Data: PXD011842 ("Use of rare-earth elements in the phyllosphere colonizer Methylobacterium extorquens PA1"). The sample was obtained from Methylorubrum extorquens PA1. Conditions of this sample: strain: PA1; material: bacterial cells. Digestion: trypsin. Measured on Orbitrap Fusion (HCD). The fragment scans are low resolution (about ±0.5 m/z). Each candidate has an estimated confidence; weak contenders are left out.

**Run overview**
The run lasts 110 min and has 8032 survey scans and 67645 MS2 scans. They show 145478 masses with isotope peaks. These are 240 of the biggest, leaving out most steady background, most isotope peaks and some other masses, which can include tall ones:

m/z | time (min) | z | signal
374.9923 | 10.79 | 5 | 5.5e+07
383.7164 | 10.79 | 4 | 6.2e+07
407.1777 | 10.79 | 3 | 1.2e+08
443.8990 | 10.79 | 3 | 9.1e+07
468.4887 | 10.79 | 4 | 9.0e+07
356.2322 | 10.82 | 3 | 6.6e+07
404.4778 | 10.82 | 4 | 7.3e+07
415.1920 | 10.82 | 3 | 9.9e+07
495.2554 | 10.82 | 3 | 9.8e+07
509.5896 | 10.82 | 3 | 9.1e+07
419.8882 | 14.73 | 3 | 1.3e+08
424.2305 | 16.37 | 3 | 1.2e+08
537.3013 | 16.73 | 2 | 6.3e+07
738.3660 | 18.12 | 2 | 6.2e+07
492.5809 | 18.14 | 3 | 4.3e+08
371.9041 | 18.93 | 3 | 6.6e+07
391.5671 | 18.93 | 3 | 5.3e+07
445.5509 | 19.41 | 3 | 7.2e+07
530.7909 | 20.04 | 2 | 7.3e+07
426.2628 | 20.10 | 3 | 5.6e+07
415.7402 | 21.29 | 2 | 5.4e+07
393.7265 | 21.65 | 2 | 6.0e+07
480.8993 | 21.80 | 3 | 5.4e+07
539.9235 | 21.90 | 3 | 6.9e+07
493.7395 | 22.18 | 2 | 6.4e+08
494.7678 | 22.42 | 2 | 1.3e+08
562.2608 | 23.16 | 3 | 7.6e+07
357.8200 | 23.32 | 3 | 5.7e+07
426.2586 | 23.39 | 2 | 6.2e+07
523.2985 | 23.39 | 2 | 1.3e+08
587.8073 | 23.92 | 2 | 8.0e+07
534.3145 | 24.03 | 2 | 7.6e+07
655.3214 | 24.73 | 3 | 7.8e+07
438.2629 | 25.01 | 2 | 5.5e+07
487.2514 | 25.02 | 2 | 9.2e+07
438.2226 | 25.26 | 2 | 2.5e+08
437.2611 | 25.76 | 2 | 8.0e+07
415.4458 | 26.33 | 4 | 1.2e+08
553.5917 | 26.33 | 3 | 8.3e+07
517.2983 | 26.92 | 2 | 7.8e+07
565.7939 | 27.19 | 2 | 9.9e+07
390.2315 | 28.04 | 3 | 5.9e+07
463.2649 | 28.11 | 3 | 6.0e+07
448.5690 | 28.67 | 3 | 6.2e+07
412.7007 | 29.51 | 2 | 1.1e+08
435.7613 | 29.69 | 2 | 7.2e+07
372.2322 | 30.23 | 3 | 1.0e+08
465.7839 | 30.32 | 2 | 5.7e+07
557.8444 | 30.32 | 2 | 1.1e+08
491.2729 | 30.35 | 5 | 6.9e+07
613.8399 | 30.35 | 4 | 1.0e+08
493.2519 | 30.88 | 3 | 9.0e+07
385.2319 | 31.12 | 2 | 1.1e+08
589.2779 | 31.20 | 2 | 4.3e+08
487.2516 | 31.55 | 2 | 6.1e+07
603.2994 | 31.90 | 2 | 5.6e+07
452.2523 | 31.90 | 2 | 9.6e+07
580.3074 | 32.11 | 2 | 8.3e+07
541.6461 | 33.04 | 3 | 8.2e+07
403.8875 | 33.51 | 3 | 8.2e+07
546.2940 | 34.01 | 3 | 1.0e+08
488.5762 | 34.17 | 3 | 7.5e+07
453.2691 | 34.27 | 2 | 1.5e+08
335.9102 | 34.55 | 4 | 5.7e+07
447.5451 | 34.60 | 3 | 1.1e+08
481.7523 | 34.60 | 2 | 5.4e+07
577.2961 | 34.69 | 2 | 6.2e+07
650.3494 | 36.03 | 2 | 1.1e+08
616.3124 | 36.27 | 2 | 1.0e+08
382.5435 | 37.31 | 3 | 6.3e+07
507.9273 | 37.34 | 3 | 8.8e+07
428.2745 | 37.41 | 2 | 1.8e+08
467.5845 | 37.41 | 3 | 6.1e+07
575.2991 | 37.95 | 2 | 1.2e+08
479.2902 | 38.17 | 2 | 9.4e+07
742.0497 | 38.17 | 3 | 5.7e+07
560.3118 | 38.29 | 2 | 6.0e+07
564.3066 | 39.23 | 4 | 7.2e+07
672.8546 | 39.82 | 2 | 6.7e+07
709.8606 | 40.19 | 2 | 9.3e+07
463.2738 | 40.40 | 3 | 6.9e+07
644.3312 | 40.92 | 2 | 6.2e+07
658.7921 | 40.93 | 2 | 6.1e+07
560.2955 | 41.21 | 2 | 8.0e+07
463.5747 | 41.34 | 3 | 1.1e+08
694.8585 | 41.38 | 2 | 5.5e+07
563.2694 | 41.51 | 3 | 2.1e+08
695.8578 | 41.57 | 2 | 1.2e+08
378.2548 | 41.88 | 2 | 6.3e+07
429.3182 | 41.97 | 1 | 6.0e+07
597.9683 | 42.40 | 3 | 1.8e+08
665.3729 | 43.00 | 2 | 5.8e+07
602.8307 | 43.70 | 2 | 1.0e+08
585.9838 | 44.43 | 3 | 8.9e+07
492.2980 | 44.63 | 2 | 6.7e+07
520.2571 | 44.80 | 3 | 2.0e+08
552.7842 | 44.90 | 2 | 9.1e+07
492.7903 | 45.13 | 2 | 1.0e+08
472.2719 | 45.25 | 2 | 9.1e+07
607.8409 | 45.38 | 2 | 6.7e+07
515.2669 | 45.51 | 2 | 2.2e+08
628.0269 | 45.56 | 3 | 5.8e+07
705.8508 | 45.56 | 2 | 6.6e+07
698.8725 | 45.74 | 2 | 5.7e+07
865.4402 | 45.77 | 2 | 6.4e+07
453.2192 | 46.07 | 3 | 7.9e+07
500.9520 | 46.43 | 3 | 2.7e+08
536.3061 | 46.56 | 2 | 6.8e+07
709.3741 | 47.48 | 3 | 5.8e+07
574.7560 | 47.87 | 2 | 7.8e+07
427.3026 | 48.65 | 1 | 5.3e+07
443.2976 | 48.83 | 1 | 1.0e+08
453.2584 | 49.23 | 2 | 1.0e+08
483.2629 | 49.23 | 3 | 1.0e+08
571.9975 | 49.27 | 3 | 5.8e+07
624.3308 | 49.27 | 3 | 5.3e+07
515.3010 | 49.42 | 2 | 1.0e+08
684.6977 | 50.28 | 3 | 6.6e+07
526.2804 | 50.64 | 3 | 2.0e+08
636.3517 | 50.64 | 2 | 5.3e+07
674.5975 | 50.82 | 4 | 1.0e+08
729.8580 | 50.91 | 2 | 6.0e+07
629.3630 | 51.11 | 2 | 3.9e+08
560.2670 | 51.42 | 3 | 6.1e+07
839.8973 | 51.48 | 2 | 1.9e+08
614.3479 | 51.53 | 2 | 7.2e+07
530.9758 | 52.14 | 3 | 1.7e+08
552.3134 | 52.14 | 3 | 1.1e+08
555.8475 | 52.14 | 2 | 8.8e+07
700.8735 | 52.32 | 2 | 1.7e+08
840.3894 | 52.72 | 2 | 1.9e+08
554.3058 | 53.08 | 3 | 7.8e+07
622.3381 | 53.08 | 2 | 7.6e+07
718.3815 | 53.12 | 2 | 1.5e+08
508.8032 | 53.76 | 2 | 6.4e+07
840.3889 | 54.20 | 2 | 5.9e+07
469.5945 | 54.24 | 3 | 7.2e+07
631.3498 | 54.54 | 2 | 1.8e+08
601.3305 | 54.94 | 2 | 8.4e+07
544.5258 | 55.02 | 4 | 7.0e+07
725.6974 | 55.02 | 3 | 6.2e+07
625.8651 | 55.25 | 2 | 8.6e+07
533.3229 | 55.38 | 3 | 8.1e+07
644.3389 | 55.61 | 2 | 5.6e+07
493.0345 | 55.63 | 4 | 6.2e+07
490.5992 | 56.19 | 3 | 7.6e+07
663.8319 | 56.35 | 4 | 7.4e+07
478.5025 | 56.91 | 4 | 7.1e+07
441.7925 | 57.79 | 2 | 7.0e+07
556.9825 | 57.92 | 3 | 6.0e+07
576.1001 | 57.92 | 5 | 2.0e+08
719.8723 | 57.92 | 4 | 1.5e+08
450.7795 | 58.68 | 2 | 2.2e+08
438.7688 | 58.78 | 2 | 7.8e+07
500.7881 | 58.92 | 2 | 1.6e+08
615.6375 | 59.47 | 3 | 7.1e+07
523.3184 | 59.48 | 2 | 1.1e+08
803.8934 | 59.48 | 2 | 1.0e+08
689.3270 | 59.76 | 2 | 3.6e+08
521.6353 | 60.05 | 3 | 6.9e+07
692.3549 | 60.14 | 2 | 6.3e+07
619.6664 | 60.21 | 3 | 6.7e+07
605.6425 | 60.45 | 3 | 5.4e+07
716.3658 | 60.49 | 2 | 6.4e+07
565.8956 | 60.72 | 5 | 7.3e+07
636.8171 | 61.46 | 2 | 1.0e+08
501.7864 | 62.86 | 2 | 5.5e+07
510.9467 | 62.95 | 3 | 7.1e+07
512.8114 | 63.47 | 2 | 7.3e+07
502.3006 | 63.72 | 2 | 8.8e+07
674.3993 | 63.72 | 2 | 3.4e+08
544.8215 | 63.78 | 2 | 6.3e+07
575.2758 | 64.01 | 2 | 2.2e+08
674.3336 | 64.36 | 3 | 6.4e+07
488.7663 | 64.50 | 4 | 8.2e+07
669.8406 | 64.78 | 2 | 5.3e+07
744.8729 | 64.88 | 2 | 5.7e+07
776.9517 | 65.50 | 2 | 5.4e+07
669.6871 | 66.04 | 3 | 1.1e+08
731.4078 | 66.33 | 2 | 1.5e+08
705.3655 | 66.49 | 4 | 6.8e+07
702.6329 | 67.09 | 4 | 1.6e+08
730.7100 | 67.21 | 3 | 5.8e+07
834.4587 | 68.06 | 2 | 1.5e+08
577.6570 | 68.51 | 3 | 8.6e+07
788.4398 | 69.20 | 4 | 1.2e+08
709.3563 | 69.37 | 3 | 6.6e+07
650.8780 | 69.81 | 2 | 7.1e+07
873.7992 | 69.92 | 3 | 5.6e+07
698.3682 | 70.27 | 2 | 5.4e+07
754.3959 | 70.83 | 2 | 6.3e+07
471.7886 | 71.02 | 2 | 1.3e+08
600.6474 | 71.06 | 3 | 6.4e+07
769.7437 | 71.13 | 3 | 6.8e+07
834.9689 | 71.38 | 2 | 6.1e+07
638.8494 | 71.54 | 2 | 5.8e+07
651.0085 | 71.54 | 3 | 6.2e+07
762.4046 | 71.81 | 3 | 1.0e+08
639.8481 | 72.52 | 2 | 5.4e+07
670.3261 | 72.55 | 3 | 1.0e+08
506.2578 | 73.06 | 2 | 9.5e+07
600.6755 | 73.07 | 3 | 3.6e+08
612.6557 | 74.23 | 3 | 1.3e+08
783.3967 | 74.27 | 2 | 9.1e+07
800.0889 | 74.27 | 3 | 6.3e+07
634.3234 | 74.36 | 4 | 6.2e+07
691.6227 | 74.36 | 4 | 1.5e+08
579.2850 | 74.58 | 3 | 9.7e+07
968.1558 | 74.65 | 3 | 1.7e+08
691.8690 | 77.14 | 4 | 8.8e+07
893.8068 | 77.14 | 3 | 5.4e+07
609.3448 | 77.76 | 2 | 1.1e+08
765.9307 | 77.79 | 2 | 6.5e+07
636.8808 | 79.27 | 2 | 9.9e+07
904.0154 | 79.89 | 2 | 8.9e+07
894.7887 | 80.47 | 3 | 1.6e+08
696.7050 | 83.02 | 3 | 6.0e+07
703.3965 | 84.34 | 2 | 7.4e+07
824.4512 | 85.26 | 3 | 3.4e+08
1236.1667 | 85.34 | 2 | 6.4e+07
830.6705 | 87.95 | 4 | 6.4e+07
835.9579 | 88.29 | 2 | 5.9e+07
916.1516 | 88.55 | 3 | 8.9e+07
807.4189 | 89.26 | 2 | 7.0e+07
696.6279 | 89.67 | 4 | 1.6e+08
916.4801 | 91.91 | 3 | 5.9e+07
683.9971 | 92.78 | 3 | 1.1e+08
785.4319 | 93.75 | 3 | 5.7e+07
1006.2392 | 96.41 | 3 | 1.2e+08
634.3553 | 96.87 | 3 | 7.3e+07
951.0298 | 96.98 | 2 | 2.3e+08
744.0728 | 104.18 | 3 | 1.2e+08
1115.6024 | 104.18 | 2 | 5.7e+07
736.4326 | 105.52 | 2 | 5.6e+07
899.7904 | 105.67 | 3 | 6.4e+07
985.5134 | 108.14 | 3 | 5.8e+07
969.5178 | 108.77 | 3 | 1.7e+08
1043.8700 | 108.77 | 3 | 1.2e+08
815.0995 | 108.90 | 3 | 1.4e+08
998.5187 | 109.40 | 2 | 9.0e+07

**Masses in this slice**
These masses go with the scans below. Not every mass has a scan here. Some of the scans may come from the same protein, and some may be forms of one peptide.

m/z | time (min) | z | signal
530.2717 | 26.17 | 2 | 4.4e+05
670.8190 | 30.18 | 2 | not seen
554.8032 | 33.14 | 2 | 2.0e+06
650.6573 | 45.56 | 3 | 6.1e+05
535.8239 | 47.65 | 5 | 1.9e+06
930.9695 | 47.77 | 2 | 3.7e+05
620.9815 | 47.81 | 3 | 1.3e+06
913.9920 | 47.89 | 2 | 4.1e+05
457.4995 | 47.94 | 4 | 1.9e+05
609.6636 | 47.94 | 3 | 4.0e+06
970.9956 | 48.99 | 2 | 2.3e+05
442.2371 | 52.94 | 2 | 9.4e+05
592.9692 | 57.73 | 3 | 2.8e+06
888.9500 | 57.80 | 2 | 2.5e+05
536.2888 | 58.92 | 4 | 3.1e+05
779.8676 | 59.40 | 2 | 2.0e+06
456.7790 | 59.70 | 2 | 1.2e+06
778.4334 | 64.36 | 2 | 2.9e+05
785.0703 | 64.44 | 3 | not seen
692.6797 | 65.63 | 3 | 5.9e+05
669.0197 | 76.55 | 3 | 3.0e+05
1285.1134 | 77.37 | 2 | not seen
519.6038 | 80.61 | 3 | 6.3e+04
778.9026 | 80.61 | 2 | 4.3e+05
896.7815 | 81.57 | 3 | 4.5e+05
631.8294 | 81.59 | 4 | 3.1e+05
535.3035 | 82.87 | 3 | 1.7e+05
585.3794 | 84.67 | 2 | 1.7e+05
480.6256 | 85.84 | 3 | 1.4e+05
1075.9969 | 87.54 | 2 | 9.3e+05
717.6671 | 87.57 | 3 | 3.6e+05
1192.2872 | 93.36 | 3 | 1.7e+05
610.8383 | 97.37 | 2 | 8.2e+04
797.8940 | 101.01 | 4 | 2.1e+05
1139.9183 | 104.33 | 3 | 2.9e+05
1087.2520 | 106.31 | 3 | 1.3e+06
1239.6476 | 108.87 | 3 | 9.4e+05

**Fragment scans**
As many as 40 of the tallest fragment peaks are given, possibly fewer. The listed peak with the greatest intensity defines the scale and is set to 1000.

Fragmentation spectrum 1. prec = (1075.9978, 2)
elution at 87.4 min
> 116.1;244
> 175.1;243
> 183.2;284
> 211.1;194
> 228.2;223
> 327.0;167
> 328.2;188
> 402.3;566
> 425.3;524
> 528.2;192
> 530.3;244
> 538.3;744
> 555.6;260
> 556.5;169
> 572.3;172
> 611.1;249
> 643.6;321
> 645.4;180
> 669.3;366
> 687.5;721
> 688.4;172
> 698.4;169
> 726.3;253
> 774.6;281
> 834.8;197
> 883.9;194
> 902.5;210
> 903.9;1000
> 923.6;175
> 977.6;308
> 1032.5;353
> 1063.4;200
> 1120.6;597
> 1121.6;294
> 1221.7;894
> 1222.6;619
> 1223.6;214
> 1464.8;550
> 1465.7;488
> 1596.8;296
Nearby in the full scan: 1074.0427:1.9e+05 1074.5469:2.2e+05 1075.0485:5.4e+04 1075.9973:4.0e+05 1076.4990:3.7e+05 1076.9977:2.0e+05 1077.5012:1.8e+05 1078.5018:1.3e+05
Plausible peptides:
1. ETDPLMGWTGSSDMLQQVR (99%)
From: ETC complex I subunit (BK022_03090, A0A1S1P4B8, Methylorubrum extorquens)
Annotated peaks:
175.1  y1
328.2  b3-H2O
402.3  y3
425.3  b4-H2O
528.2  a5
530.3  y4
538.3  b5-H2O
643.6  y5
669.3  b6-H2O
687.5  b6
688.4  b6 isotope
726.3  b7-H2O
774.6  y6
902.5  a8
903.9  y16^2
1063.4  y9
1120.6  y10
1121.6  y10 isotope
1221.7  y11
1222.6  y11 isotope
1464.8  y13
1465.7  y13 isotope

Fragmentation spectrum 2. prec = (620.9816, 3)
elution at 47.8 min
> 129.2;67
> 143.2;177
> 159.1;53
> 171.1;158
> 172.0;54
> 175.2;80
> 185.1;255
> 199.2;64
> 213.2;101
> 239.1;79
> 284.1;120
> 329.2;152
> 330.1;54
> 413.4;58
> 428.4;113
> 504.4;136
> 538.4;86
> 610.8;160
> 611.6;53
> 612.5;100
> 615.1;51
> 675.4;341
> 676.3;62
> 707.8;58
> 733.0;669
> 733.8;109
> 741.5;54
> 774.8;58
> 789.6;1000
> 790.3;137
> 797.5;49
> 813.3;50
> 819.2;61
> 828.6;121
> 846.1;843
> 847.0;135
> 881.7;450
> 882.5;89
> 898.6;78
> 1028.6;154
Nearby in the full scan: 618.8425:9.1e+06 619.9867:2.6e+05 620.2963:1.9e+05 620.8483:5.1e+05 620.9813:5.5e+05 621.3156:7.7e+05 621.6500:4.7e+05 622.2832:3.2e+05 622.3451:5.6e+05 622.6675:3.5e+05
Plausible peptides:
1. VAILDEARESTGDTVER (99%)
From: DNA topoisomerase 4 subunit B (parE, A0AAX3WA19, Methylorubrum extorquens)
Annotated peaks:
143.2  a2
171.1  b2
175.2  y1
284.1  b3
504.4  y4
610.8  y11^2
615.1  parent-H2O^3
675.4  y12^2
733.0  y13^2
789.6  y14^2
846.1  y15^2
881.7  y16^2

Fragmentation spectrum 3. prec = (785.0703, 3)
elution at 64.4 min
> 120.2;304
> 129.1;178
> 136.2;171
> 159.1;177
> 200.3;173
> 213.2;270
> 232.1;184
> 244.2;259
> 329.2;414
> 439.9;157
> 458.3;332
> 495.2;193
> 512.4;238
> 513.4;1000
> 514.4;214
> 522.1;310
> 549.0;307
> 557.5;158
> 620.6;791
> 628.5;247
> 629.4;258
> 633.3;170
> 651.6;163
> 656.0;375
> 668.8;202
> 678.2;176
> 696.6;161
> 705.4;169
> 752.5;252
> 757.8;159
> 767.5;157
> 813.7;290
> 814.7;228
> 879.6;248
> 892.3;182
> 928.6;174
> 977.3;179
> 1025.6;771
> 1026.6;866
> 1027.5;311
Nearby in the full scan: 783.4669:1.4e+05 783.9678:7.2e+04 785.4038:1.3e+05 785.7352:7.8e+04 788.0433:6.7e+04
Plausible peptides:
1. QVQRPDDGFVDAPDGQAVLLGR (99%)
From: Putative pilus assembly protein putative (KEC54_14070, A0A2N9ARQ1, Methylorubrum extorquens)
Annotated peaks:
120.2  imm. F
232.1  y2
458.3  y4
495.2  b4-NH3
512.4  b4
522.1  b9^2
549.0  y11^2
557.5  y5
620.6  b11-H2O^2
628.5  y6
629.4  b11^2
656.0  y13^2
757.8  y15^2
928.6  y9
1025.6  y10

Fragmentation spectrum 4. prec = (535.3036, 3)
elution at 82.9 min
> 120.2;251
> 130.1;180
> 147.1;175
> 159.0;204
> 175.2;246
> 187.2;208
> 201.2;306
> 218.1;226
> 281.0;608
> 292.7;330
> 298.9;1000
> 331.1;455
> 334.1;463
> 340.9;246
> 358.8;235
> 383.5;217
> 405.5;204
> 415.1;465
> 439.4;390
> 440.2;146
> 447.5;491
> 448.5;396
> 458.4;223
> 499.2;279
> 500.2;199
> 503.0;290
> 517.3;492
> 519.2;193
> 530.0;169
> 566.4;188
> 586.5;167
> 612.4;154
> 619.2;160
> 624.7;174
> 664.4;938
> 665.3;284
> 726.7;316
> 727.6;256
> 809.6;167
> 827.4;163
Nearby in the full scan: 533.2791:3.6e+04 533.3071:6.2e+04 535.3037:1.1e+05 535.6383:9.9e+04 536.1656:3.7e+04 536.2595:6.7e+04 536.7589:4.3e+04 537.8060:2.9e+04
Plausible peptides:
1. GGLRDLNTLFWIAK (99%)
From: Bifunctional uridylyltransferase/uridylyl-removing enzyme (glnD, A0AAX3WG94, Methylorubrum extorquens)
Annotated peaks:
120.2  imm. F
130.1  y1-NH3
147.1  y1
159.0  imm. W
201.2  y2-NH3
218.1  y2
331.1  y3
499.2  b5
517.3  y4
612.4  b6
664.4  y5
665.3  y5 isotope
827.4  b8

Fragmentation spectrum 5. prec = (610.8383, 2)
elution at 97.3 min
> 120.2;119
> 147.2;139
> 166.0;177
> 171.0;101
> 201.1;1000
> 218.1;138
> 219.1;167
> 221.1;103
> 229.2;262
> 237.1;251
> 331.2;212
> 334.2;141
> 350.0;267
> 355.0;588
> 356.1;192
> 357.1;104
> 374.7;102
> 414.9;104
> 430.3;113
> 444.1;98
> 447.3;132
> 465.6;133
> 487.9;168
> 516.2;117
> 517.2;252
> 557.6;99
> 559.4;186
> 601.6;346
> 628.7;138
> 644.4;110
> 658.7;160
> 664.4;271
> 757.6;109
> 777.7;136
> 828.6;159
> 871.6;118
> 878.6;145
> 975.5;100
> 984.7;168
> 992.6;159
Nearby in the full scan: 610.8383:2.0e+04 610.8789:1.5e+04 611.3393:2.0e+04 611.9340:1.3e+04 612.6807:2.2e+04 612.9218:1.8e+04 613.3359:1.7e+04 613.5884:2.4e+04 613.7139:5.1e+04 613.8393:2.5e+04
Against scan 4, this peptide measures about 383.23 Da lighter. The peaks in common include scan 4's y1, y2, y3, y4 and y5. Moved by the same mass: that scan's b6 to 229.2 (b2 here), b8 to 444.1 (b4 here).
Plausible peptides:
1. DLNTLFWIAK (99%)
From: Bifunctional uridylyltransferase/uridylyl-removing enzyme (glnD, A0AAX3WG94, Methylorubrum extorquens)
Annotated peaks:
120.2  imm. F
147.2  y1
201.1  a2
218.1  y2
229.2  b2
331.2  y3
444.1  b4
517.2  y4
601.6  parent-H2O^2
664.4  y5
777.7  y6
878.6  y7
975.5  y8-NH3 or a8
992.6  y8

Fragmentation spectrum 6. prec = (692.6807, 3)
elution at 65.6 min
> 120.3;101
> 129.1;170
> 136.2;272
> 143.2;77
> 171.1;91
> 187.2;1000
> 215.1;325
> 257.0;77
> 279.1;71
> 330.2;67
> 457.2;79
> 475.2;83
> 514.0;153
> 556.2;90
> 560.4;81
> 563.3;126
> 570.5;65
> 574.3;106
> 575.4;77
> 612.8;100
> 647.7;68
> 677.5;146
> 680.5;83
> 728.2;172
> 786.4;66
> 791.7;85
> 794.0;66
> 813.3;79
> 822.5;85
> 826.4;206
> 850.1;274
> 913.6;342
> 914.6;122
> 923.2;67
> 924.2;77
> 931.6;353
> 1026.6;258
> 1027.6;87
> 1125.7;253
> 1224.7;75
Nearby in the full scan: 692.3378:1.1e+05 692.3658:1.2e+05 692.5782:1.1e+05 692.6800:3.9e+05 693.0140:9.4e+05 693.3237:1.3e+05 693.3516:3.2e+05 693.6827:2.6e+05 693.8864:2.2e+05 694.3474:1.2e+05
Plausible peptides:
1. TLYDETEVVLSGGHSEIAR (99%)
From: Bifunctional uridylyltransferase/uridylyl-removing enzyme (glnD, A0AAX3WG94, Methylorubrum extorquens)
Annotated peaks:
136.2  imm. Y
187.2  a2
215.1  b2
457.2  y9^2
475.2  b4-H2O
514.0  y10^2
563.3  y11^2
612.8  y12^2
677.5  y13^2
728.2  y14^2
826.4  y8
850.1  y16^2
913.6  y9
914.6  y9 isotope
931.6  y17^2
1026.6  y10
1027.6  y10 isotope
1125.7  y11
1224.7  y12

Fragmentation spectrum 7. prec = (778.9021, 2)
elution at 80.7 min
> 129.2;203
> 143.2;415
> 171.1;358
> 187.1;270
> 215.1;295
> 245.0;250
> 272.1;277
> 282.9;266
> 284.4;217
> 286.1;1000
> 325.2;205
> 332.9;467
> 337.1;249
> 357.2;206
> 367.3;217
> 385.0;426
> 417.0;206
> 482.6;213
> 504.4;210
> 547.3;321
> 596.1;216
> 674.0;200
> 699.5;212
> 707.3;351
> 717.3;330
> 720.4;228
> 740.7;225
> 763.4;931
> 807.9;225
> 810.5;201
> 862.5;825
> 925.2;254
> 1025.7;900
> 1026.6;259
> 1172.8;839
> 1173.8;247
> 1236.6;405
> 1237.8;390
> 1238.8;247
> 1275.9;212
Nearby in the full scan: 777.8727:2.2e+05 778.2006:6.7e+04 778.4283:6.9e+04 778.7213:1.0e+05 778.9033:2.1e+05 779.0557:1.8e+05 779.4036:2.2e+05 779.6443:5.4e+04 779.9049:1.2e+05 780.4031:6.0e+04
Plausible peptides:
1. AVDVFYVTDLTGTR (99%)
From: Bifunctional uridylyltransferase/uridylyl-removing enzyme (glnD, A0AAX3WG94, Methylorubrum extorquens)
Annotated peaks:
143.2  a2
171.1  b2
286.1  b3
332.9  y3
357.2  a4
367.3  b4-H2O
385.0  b4
504.4  a5 or y9-H2O^2
547.3  y5
763.4  y7
862.5  y8
1025.7  y9
1026.6  y9 isotope
1172.8  y10
1173.8  y10 isotope

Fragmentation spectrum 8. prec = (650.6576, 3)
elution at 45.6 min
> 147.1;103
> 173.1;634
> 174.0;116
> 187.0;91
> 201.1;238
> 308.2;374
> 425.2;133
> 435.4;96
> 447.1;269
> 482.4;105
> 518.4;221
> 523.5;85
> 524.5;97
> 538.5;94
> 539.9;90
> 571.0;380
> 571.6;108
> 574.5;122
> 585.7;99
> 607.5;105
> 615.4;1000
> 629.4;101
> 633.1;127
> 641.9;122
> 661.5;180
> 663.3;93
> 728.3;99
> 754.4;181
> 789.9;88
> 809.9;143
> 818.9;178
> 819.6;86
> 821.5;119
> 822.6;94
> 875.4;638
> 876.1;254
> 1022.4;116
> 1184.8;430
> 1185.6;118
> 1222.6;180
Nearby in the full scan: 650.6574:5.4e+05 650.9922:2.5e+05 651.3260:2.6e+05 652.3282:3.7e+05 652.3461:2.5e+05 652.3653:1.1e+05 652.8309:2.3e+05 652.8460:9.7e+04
Plausible peptides:
1. SLIEADHPETELPAGQSR (99%)
From: Helix-turn-helix transcriptional regulator (KEC54_08155, A0AAX3WJA6, Methylorubrum extorquens)
Annotated peaks:
173.1  a2
201.1  b2
308.2  y6^2
518.4  y5
538.5  b10-H2O^2
615.4  y6
629.4  b6
661.5  y12^2
728.3  y7
754.4  y14^2
818.9  y15^2
875.4  y16^2
1184.8  y11
1185.6  y11 isotope
1222.6  b11

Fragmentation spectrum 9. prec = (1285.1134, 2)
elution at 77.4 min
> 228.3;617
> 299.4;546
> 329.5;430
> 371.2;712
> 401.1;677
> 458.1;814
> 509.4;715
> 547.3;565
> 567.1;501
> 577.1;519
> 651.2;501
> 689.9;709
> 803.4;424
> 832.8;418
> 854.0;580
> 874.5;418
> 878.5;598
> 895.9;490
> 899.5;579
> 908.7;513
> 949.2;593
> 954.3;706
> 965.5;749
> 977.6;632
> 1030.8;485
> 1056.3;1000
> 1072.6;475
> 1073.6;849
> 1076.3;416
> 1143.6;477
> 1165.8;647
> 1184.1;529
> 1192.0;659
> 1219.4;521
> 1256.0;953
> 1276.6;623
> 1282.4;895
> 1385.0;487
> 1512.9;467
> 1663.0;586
Plausible peptides:
1. LADC(+57.02)SAAGTVGSEIFIVEGDSAGGSAK (60%)
2. anything else (40%)
From: DNA topoisomerase 4 subunit B (parE, A0AAX3WA19, Methylorubrum extorquens), if the peptide is right
Annotated peaks:
547.3  b5
878.5  y10
977.6  y11
1072.6  b12-H2O

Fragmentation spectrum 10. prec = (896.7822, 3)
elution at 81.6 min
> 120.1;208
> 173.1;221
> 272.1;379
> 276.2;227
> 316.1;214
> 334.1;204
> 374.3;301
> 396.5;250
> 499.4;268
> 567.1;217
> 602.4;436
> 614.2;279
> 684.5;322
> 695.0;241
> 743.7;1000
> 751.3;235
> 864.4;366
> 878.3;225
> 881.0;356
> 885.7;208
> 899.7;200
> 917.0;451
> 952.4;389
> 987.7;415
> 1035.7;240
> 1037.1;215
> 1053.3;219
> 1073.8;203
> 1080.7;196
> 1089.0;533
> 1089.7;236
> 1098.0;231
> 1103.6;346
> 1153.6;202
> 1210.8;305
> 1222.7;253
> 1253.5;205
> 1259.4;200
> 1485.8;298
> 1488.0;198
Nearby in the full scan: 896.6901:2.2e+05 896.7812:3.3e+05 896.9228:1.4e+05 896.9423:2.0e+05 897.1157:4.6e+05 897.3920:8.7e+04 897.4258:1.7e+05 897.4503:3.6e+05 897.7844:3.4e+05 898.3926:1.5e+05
Plausible peptides:
1. IGVNEAMAAAFQPSDADDVALADRLK (90%)
From: Branched-chain amino acid ABC transporter substrate-binding protein (BK022_13670, A0A1S1P8I7, Methylorubrum extorquens)
Annotated peaks:
120.1  imm. F
602.4  y5
695.0  y13^2
743.7  y14^2
881.0  y16^2
885.7  y8
952.4  y18^2 or b19^2
987.7  y19^2 or b20^2
1053.3  y20^2
1089.0  y21^2
1259.4  y24^2
1485.8  y14

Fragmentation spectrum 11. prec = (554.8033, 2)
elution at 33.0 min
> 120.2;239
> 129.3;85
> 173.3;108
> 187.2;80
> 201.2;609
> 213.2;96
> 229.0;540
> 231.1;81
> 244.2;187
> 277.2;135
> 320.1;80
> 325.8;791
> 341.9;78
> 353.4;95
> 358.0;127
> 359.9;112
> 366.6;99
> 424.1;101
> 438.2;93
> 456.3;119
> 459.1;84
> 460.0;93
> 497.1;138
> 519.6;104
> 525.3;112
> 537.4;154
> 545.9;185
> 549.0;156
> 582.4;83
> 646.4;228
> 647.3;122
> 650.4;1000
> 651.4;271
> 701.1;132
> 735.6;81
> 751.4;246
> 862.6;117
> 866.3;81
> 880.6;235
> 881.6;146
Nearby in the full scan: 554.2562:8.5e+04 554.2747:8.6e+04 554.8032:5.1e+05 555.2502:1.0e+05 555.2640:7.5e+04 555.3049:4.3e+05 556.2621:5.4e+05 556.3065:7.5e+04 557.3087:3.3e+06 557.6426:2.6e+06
Plausible peptides:
1. VEETPPPIAR (99%)
From: ETC complex I subunit (BK022_03090, A0A1S1P4B8, Methylorubrum extorquens)
Annotated peaks:
201.2  a2
229.0  b2
277.2  y5^2
325.8  y6^2
358.0  b3
438.2  y4-H2O
456.3  y4
459.1  b4
545.9  parent-H2O^2
650.4  y6
651.4  y6 isotope
751.4  y7

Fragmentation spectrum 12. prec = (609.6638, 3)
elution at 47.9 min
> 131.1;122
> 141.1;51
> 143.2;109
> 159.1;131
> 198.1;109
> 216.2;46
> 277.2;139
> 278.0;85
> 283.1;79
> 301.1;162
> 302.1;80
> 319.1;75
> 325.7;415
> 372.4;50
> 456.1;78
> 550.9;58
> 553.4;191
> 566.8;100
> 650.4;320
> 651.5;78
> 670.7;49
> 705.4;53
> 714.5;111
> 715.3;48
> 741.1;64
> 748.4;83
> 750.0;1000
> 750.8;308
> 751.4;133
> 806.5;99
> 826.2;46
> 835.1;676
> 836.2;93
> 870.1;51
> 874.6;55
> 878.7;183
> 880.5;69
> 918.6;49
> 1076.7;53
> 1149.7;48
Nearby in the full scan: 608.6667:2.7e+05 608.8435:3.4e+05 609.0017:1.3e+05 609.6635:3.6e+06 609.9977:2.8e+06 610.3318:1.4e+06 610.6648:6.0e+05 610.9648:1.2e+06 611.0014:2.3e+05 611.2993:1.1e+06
Compared with scan 11, this peptide measures about 718.38 Da heavier. Recurring here: scan 11's y5^2, y6, y6^2 and y7. Moved by the same mass: that scan's b3 to 1076.7 (b10 here).
Plausible peptides:
1. ASGIAYRVEETPPPIAR (99%)
From: ETC complex I subunit (BK022_03090, A0A1S1P4B8, Methylorubrum extorquens)
Annotated peaks:
131.1  a2
141.1  b2-H2O
159.1  b2
198.1  b3-H2O
216.2  b3
277.2  y5^2
325.7  y6^2
553.4  y5
650.4  y6
651.5  y6 isotope
705.4  y12-H2O^2
714.5  y12^2
741.1  y13-H2O^2
750.0  y13^2
751.4  y7
806.5  y14^2
835.1  y15^2
878.7  y16^2
880.5  y8
1076.7  b10

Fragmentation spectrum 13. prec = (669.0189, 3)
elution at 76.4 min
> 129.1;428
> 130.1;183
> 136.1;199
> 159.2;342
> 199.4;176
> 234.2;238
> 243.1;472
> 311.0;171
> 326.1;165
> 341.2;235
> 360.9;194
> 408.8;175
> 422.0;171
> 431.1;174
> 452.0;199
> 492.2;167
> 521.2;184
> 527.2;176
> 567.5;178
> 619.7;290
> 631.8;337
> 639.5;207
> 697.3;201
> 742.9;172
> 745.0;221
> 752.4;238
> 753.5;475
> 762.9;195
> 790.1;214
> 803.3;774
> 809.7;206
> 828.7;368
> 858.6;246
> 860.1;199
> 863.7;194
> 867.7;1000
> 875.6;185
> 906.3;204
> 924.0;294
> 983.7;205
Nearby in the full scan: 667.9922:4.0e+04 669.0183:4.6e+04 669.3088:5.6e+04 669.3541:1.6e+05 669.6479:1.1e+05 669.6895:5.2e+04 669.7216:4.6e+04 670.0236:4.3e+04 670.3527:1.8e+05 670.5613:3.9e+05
Plausible peptides:
1. SALEVIMTTLHAGGKFDSK (99%)
From: DNA topoisomerase 4 subunit B (parE, A0AAX3WA19, Methylorubrum extorquens)
Annotated peaks:
129.1  y1-H2O
159.2  b2
234.2  y2
341.2  y6^2
631.8  y12^2
697.3  y13^2
753.5  y14^2
803.3  y15^2
809.7  y8
828.7  b16^2
858.6  y16-H2O^2
867.7  y16^2
924.0  y17^2

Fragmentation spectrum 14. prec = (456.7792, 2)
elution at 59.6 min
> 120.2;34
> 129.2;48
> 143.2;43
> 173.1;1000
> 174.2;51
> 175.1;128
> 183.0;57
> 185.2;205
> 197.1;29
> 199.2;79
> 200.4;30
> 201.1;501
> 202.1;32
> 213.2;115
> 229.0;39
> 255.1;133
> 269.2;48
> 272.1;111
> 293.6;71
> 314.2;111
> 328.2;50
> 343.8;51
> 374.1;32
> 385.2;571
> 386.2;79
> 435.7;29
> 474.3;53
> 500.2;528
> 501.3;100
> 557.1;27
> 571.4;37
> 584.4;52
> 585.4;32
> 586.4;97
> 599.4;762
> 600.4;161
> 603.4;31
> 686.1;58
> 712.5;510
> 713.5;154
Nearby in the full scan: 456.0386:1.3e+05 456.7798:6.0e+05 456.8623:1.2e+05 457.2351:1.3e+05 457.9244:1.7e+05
Plausible peptides:
1. SLIVDLPR (99%)
From: Putative pilus assembly protein putative (KEC54_14070, A0A2N9ARQ1, Methylorubrum extorquens)
Annotated peaks:
173.1  a2
175.1  y1
201.1  b2
255.1  y2-NH3
272.1  y2
314.2  b3
385.2  y3
386.2  y3 isotope
500.2  y4
501.3  y4 isotope
599.4  y5
600.4  y5 isotope
712.5  y6
713.5  y6 isotope

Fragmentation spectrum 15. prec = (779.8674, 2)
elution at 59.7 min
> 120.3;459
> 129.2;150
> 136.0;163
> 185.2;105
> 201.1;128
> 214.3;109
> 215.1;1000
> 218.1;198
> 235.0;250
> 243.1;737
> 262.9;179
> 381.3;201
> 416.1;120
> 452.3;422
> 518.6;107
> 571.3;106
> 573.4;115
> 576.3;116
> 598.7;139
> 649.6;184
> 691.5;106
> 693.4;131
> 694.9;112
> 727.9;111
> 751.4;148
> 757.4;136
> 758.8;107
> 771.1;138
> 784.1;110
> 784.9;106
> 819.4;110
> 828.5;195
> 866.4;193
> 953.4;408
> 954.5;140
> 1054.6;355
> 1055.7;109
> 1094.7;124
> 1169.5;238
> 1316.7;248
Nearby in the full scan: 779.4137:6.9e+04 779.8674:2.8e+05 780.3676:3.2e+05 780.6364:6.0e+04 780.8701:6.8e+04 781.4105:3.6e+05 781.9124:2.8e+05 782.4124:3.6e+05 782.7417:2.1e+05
Plausible peptides:
1. LEFDTSDEAVAYAK (99%)
From: ETC complex I subunit (BK022_03090, A0A1S1P4B8, Methylorubrum extorquens)
Annotated peaks:
120.3  imm. F
129.2  y1-H2O
136.0  imm. Y
201.1  y2-NH3
215.1  a2
218.1  y2
243.1  b2
381.3  y3
452.3  y4
576.3  y11-H2O^2
693.4  b6
751.4  y7
771.1  parent-H2O^2
866.4  y8
953.4  y9
954.5  y9 isotope
1054.6  y10
1055.7  y10 isotope
1169.5  y11
1316.7  y12

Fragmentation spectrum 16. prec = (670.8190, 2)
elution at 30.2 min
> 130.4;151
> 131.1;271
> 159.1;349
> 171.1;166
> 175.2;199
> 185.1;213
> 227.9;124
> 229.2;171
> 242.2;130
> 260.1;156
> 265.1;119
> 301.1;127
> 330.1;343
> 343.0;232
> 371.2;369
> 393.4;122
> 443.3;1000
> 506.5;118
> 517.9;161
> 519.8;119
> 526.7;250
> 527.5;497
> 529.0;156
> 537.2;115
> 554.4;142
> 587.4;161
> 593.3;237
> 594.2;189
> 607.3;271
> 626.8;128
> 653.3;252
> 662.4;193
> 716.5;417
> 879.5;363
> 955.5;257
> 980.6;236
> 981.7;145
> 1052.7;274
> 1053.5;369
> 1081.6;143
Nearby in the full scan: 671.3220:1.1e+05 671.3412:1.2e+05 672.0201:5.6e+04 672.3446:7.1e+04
Plausible peptides:
1. TSATTYETDPVR (99%)
From: Bifunctional uridylyltransferase/uridylyl-removing enzyme (glnD, A0AAX3WG94, Methylorubrum extorquens)
Annotated peaks:
171.1  b2-H2O
175.2  y1
242.2  b3-H2O
260.1  b3
371.2  y3
587.4  y5
607.3  b6-H2O
716.5  y6
879.5  y7
980.6  y8
981.7  y8 isotope
1081.6  y9

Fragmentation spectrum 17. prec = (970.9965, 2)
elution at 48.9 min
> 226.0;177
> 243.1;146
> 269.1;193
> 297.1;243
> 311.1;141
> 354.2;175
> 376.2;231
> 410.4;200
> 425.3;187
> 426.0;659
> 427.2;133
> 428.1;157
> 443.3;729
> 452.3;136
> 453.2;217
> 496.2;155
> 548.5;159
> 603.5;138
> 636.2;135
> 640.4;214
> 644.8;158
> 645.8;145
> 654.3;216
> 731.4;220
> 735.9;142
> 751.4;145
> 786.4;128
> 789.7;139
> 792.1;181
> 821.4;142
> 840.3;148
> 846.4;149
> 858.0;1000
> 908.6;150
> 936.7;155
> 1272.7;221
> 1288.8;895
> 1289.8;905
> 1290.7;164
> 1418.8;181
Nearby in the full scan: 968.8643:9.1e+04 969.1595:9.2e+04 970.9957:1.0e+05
Plausible peptides:
1. VGAPGAAEPGGAAGFGAGAVTQK (60%)
2. anything else (40%)
From: PHB depolymerase family esterase (KEC54_08595, A0AAX3WJM4, Methylorubrum extorquens), if the peptide is right
Annotated peaks:
297.1  a4
354.2  a5
376.2  y3
425.3  a6
453.2  b6
496.2  a7
603.5  y6
644.8  y15^2
731.4  y8
846.4  b11-H2O
1288.8  y15
1289.8  y15 isotope

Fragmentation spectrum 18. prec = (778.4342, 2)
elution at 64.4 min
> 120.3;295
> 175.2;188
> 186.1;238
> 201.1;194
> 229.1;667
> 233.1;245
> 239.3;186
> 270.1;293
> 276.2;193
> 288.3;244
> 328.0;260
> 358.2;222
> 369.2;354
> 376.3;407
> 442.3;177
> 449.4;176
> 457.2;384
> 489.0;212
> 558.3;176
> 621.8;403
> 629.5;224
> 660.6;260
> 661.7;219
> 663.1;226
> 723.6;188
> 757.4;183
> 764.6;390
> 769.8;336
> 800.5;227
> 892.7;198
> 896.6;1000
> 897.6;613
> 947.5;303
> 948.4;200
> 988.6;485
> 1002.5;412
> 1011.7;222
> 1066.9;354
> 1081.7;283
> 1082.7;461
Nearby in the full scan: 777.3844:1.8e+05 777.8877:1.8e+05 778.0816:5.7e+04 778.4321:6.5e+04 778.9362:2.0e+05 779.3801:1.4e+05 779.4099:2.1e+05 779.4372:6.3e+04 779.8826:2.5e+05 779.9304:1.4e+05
Plausible peptides:
1. EVFVANPAVANAVVR (99%)
From: Putative pilus assembly protein putative (KEC54_14070, A0A2N9ARQ1, Methylorubrum extorquens)
Annotated peaks:
120.3  imm. F
175.2  y1
201.1  a2
229.1  b2
358.2  b3-H2O
376.3  b3
558.3  y5
629.5  y6
660.6  b6
757.4  b7
769.8  parent-H2O^2
800.5  a8
896.6  y9
897.6  y9 isotope
1081.7  y11

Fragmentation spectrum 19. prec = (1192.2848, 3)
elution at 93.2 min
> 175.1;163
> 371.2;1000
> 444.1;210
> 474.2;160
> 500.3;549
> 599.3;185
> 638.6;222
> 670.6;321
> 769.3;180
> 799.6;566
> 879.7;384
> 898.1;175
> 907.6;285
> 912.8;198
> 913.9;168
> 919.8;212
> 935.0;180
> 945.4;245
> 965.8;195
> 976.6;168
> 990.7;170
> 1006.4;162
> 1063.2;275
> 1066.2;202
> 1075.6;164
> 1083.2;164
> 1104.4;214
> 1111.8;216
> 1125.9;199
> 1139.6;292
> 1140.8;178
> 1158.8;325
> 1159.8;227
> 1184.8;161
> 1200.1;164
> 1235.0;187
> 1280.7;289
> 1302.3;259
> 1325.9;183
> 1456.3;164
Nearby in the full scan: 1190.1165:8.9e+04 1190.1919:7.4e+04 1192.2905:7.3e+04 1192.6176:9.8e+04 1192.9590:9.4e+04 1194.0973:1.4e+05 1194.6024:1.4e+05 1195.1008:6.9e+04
Plausible peptides:
1. RLTPVAPSPAPAPETAEAGYDASAIEVLEGLEPVR as its M+1 isotope (90%)
From: DNA topoisomerase 4 subunit B (parE, A0AAX3WA19, Methylorubrum extorquens)
Annotated peaks:
175.1  y1
371.2  y3 or b3
500.3  y4
638.6  b6
670.6  y6
799.6  y7
907.6  b19^2
912.8  y8
919.8  b9
945.4  y18^2
990.7  b10
1125.9  b23^2
1158.8  b12
1159.8  b12 isotope

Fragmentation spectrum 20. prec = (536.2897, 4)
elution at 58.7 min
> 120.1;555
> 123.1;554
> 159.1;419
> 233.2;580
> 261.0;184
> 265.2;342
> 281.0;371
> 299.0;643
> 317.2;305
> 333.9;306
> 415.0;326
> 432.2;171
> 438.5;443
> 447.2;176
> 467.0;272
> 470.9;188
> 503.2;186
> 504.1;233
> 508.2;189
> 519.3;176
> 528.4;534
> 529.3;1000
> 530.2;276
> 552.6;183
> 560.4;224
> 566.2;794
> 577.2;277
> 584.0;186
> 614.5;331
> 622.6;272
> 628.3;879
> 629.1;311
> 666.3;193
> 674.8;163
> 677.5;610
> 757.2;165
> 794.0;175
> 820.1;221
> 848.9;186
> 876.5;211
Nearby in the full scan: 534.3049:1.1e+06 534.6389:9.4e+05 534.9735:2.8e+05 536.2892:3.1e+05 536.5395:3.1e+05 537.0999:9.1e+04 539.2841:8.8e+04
Plausible peptides:
1. LFWLADRHNLPIHPDAAR (99%)
From: Bifunctional uridylyltransferase/uridylyl-removing enzyme (glnD, A0AAX3WG94, Methylorubrum extorquens)
Annotated peaks:
120.1  imm. F
159.1  imm. W
233.2  a2
261.0  b2
265.2  y5^2
317.2  y3
333.9  y6^2
432.2  y4
447.2  b3
528.4  y14^3
529.3  y5
530.2  y5 isotope
552.6  y10^2
560.4  b4
566.2  y15^3
577.2  b9^2
628.3  y16^3
666.3  y6
848.9  y15^2
876.5  y8

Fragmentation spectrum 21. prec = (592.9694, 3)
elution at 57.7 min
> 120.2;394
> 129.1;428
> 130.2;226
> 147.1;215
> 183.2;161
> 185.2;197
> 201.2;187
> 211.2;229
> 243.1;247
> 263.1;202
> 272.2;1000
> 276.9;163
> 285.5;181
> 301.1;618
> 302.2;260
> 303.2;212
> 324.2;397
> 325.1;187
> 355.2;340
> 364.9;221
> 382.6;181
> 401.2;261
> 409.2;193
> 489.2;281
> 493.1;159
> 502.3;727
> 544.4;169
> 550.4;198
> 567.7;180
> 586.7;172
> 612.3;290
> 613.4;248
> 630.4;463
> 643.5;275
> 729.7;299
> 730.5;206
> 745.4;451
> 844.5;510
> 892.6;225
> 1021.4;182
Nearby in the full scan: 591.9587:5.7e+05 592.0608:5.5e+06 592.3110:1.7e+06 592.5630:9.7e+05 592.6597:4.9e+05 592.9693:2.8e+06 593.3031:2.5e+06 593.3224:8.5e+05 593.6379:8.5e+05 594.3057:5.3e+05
Plausible peptides:
1. TKQWVLEFDQTEPR (99%)
From: ETC complex I subunit (BK022_03090, A0A1S1P4B8, Methylorubrum extorquens)
Annotated peaks:
120.2  imm. F
201.2  y3^2
272.2  y2
401.2  y3
502.3  y4
544.4  b4
567.7  y9^2
630.4  y5
643.5  b5
745.4  y6
892.6  y7
1021.4  y8

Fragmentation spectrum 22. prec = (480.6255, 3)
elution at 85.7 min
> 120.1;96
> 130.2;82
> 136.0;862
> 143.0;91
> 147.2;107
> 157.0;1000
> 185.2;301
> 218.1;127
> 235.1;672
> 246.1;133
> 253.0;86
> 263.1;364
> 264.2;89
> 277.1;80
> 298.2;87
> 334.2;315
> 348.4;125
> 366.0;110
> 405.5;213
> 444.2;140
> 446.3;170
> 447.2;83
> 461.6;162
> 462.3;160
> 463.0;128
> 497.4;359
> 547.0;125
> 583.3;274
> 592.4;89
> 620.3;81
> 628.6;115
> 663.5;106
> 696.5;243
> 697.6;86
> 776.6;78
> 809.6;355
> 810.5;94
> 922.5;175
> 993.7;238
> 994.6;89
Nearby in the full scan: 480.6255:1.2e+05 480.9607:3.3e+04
Plausible peptides:
1. ALYVAILLHDIAK (99%)
From: Bifunctional uridylyltransferase/uridylyl-removing enzyme (glnD, A0AAX3WG94, Methylorubrum extorquens)
Annotated peaks:
130.2  y1-NH3
136.0  imm. Y
147.2  y1
157.0  a2
185.2  b2
218.1  y2
348.4  b3
405.5  y7^2
446.3  y4
497.4  y9^2
547.0  y10^2
583.3  y5
628.6  y11^2
696.5  y6
697.6  y6 isotope
809.6  y7
810.5  y7 isotope
922.5  y8
993.7  y9

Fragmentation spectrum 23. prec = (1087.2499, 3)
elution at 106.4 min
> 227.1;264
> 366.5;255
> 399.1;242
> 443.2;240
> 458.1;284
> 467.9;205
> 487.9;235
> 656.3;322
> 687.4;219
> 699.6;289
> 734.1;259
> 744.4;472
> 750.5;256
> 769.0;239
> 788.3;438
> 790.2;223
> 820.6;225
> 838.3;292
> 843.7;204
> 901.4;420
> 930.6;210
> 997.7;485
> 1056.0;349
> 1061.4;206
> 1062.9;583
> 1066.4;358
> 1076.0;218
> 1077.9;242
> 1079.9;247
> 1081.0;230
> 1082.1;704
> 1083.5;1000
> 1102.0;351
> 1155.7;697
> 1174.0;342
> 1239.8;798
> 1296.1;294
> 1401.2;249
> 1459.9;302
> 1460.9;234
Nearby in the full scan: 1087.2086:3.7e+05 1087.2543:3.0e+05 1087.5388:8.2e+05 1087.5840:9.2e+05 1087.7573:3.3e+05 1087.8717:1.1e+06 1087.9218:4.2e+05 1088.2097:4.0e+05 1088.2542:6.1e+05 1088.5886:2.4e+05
Plausible peptides: unknown

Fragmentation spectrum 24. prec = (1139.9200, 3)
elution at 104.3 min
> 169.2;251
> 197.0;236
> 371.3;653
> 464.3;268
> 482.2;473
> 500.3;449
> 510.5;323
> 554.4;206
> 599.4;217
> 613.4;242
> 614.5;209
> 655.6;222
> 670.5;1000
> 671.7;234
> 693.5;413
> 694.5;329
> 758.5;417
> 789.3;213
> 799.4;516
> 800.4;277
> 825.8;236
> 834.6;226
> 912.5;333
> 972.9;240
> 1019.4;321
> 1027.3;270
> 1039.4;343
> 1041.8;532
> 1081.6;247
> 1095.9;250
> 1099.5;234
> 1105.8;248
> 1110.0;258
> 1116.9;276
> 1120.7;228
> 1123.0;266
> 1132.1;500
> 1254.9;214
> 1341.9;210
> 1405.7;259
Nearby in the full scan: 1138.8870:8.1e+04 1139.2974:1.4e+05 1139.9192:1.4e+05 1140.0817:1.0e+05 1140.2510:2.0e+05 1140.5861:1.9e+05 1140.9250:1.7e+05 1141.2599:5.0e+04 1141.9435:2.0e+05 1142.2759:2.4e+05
Plausible peptides:
1. LTPVAPSPAPAPETAEAGYDASAIEVLEGLEPVR (90%)
From: DNA topoisomerase 4 subunit B (parE, A0AAX3WA19, Methylorubrum extorquens)
Annotated peaks:
197.0  b2-H2O
371.3  y3
464.3  b5-H2O
482.2  b5
500.3  y4
613.4  y5
670.5  y6
799.4  y7
800.4  y7 isotope
834.6  b9
912.5  y8
1081.6  b12-H2O
1095.9  y21^2
1099.5  b12

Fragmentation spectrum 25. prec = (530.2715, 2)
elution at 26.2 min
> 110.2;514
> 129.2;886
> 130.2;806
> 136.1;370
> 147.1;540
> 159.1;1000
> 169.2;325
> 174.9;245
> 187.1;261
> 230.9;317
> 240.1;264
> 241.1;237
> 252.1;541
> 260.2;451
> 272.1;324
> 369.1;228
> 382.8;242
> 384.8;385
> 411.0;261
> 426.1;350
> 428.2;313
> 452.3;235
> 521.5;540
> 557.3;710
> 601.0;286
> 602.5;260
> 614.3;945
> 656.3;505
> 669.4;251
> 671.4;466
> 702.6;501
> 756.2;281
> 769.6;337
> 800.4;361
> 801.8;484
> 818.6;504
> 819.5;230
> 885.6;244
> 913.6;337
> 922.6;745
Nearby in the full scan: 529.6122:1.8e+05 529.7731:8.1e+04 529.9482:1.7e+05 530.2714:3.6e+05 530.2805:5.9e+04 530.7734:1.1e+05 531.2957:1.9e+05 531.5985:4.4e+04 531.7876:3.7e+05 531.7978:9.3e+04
Plausible peptides:
1. HNQAYWLK (98%)
From: Bifunctional uridylyltransferase/uridylyl-removing enzyme (glnD, A0AAX3WG94, Methylorubrum extorquens)
Annotated peaks:
129.2  y1-H2O
136.1  imm. Y
147.1  y1
159.1  imm. W
252.1  b2
260.2  y2
428.2  y3-H2O
521.5  parent-H2O^2
614.3  b5
800.4  b6
922.6  y7

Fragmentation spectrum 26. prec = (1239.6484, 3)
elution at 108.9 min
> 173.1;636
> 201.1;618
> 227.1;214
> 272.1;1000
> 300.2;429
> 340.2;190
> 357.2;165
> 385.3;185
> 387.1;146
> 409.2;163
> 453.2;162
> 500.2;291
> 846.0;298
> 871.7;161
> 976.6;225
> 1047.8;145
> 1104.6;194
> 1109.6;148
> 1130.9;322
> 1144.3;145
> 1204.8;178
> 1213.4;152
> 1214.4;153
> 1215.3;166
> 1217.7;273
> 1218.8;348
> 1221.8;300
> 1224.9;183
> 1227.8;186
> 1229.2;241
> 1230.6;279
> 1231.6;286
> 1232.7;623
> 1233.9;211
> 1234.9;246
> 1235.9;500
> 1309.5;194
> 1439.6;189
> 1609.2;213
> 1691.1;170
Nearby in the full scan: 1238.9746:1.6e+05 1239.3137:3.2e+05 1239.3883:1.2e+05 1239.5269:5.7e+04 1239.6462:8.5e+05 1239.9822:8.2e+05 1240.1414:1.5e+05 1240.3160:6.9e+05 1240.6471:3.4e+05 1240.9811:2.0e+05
Plausible peptides:
1. SLALDPEILFLDEPTSGLDPIGAGEFDDLVSTLKK as its M+1 isotope (60%)
2. anything else (40%)
From: ABC transporter ATP-binding protein (KEC54_04455, A0AAX3WH43, Methylorubrum extorquens), if the peptide is right
Annotated peaks:
173.1  a2
201.1  b2
272.1  b3
357.2  a4
385.3  b4
500.2  b5
871.7  b16^2
1130.9  y22^2
1309.5  y25^2 or b12-H2O
1609.2  y30^2

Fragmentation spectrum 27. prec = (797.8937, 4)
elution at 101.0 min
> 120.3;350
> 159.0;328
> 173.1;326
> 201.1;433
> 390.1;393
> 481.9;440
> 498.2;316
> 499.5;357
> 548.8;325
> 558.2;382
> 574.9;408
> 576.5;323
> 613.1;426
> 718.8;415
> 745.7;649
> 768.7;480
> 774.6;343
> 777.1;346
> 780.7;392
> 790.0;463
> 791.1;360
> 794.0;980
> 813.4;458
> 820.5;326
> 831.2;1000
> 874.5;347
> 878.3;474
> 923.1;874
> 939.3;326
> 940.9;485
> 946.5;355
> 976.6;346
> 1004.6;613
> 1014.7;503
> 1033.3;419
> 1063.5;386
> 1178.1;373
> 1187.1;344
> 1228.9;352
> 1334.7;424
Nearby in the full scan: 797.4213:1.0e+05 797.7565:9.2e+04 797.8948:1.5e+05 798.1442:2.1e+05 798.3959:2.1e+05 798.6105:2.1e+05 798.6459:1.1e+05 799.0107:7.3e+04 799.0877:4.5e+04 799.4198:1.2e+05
Plausible peptides:
1. FGLSQAETETVSWLVEHHLLMSMTAQSR (90%)
From: Bifunctional uridylyltransferase/uridylyl-removing enzyme (glnD, A0AAX3WG94, Methylorubrum extorquens)
Annotated peaks:
120.3  imm. F
159.0  imm. W
390.1  y3
820.5  y14^2
976.6  b26^3
1014.7  y27^3
1063.5  y18^2
1178.1  y20^2
1228.9  y21^2

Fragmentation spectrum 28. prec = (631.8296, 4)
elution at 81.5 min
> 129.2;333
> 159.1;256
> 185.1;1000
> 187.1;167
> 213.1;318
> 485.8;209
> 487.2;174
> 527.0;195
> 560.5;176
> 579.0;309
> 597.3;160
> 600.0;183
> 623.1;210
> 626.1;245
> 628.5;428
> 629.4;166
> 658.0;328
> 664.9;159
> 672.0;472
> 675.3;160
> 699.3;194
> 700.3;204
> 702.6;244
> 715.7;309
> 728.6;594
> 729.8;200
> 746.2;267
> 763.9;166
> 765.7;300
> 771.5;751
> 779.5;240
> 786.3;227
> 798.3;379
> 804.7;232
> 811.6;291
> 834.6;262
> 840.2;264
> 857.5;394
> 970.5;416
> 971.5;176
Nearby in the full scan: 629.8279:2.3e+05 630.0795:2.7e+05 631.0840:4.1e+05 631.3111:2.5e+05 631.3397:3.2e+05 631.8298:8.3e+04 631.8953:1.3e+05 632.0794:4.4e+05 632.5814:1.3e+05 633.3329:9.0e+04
Plausible peptides:
1. IVETAIRDAFDHWLAASPAQANK (90%)
From: DNA topoisomerase 4 subunit B (parE, A0AAX3WA19, Methylorubrum extorquens)
Annotated peaks:
129.2  y1-H2O
159.1  imm. W
185.1  a2
213.1  b2
579.0  y11^2
628.5  y6
629.4  y6 isotope
715.7  y7
728.6  y20^3
771.5  y21^3
786.3  y8
804.7  y22^3
834.6  b14^2
857.5  y9
970.5  y10
971.5  y10 isotope

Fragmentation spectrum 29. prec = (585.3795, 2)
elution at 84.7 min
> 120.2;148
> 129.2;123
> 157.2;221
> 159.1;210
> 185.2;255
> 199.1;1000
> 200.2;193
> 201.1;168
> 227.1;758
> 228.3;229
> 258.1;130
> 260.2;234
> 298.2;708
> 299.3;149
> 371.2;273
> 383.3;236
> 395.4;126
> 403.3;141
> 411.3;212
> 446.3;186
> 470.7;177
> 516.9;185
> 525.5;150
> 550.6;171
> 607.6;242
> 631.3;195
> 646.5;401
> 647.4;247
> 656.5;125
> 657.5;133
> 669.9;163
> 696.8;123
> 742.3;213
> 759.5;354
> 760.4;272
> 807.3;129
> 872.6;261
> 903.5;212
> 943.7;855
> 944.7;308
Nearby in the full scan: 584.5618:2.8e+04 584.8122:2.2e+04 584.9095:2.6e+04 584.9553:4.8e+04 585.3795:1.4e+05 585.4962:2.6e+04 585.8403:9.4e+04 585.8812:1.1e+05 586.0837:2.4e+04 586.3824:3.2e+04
Plausible peptides:
1. LLAILTVADIK (99%)
From: Bifunctional uridylyltransferase/uridylyl-removing enzyme (glnD, A0AAX3WG94, Methylorubrum extorquens)
Annotated peaks:
129.2  y1-H2O
199.1  a2
227.1  b2
260.2  y2
298.2  b3
383.3  a4
411.3  b4
446.3  y4
646.5  y6
759.5  y7
872.6  y8
943.7  y9
944.7  y9 isotope

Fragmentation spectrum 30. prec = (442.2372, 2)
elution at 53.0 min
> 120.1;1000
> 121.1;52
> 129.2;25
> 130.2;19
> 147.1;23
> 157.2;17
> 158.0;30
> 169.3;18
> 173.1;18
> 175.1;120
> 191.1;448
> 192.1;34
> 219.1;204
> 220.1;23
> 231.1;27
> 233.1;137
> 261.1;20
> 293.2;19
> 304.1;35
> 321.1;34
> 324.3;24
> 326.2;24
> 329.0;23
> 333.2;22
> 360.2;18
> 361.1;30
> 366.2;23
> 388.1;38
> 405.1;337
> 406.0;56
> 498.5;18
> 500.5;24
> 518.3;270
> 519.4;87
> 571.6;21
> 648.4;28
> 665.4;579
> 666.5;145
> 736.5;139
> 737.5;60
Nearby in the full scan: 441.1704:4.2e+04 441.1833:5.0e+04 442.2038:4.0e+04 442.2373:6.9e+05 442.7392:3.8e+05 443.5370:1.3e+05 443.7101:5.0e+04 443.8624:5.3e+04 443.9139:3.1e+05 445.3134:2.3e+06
Plausible peptides:
1. FAFITER (99%)
From: DNA topoisomerase 4 subunit B (parE, A0AAX3WA19, Methylorubrum extorquens)
Annotated peaks:
158.0  y1-NH3
175.1  y1
191.1  a2
219.1  b2
304.1  y2
333.2  y5^2
366.2  b3
388.1  y3-NH3
405.1  y3
406.0  y3 isotope
518.3  y4
519.4  y4 isotope
648.4  y5-NH3
665.4  y5
666.5  y5 isotope
736.5  y6
737.5  y6 isotope

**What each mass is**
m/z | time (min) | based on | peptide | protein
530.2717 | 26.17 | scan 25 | HNQAYWLK | glnD
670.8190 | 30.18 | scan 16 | TSATTYETDPVR | glnD
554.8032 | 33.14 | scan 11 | VEETPPPIAR | ETC complex I subunit (A0A1S1P4B8)
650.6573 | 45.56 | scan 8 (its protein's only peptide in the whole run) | SLIEADHPETELPAGQSR | Helix-turn-helix transcriptional regulator (A0AAX3WJA6) (rests on one peptide)
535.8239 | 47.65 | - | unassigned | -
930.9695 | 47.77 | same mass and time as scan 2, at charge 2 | VAILDEARESTGDTVER | parE
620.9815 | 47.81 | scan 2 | VAILDEARESTGDTVER | parE
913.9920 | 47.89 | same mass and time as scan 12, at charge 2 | ASGIAYRVEETPPPIAR | ETC complex I subunit (A0A1S1P4B8)
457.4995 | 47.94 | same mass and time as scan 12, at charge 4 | ASGIAYRVEETPPPIAR | ETC complex I subunit (A0A1S1P4B8)
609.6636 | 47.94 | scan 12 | ASGIAYRVEETPPPIAR | ETC complex I subunit (A0A1S1P4B8)
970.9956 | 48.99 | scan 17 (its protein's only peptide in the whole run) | VGAPGAAEPGGAAGFGAGAVTQK (uncertain) | PHB depolymerase family esterase (A0AAX3WJM4), if the peptide is right (rests on one peptide)
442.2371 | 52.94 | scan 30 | FAFITER | parE
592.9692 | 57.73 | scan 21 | TKQWVLEFDQTEPR | ETC complex I subunit (A0A1S1P4B8)
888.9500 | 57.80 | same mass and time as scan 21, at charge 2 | TKQWVLEFDQTEPR | ETC complex I subunit (A0A1S1P4B8)
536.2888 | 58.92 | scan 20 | LFWLADRHNLPIHPDAAR | glnD
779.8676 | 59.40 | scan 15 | LEFDTSDEAVAYAK | ETC complex I subunit (A0A1S1P4B8)
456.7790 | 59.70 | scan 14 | SLIVDLPR | Putative pilus assembly protein putative (A0A2N9ARQ1)
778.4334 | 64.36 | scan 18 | EVFVANPAVANAVVR | Putative pilus assembly protein putative (A0A2N9ARQ1)
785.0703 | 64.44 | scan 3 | QVQRPDDGFVDAPDGQAVLLGR | Putative pilus assembly protein putative (A0A2N9ARQ1)
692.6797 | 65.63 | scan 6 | TLYDETEVVLSGGHSEIAR | glnD
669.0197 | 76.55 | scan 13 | SALEVIMTTLHAGGKFDSK | parE
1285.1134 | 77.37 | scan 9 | LADC(+57.02)SAAGTVGSEIFIVEGDSAGGSAK (uncertain) | parE, if the peptide is right
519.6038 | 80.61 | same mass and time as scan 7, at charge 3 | AVDVFYVTDLTGTR | glnD
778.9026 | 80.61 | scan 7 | AVDVFYVTDLTGTR | glnD
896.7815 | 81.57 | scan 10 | IGVNEAMAAAFQPSDADDVALADRLK | Branched-chain amino acid ABC transporter substrate-binding protein (A0A1S1P8I7)
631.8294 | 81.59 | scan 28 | IVETAIRDAFDHWLAASPAQANK | parE
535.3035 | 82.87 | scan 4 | GGLRDLNTLFWIAK | glnD
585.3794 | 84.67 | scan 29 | LLAILTVADIK | glnD
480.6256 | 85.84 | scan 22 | ALYVAILLHDIAK | glnD
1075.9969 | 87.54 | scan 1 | ETDPLMGWTGSSDMLQQVR | ETC complex I subunit (A0A1S1P4B8)
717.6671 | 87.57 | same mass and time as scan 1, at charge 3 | ETDPLMGWTGSSDMLQQVR | ETC complex I subunit (A0A1S1P4B8)
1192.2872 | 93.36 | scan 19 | RLTPVAPSPAPAPETAEAGYDASAIEVLEGLEPVR as its M+1 isotope | parE
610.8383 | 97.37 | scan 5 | DLNTLFWIAK | glnD
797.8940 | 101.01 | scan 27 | FGLSQAETETVSWLVEHHLLMSMTAQSR | glnD
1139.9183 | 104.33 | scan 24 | LTPVAPSPAPAPETAEAGYDASAIEVLEGLEPVR | parE
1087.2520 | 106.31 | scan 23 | unassigned | -
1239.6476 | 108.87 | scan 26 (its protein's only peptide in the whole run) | SLALDPEILFLDEPTSGLDPIGAGEFDDLVSTLKK as its M+1 isotope (uncertain) | ABC transporter ATP-binding protein (A0AAX3WH43), if the peptide is right (rests on one peptide)

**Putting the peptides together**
- Scans 1, 11, 12, 15 and 21: 5 peptides of ETC complex I subunit (BK022_03090, A0A1S1P4B8, Methylorubrum extorquens). These scans cover residues 21-84 of its 103 residues.
- Scans 2, 13, 19, 24, 28 and 30: 6 peptides of DNA topoisomerase 4 subunit B (parE, A0AAX3WA19, Methylorubrum extorquens). These scans cover residues 25-59, 128-146, 396-418, 642-658 and 668-674 of its 685 residues. Scan 9 may belong here too.
- Scans 3, 14 and 18: 3 peptides of Putative pilus assembly protein putative (KEC54_14070, A0A2N9ARQ1, Methylorubrum extorquens). These scans cover residues 62-69, 73-87 and 455-476 of its 502 residues.
- Scans 4, 5, 6, 7, 16, 20, 22, 25, 27 and 29: 10 peptides of Bifunctional uridylyltransferase/uridylyl-removing enzyme (glnD, A0AAX3WG94, Methylorubrum extorquens). These scans cover residues 230-243, 398-415, 523-535, 556-583, 606-616, 633-651, 681-688, 710-721 and 873-886 of its 928 residues.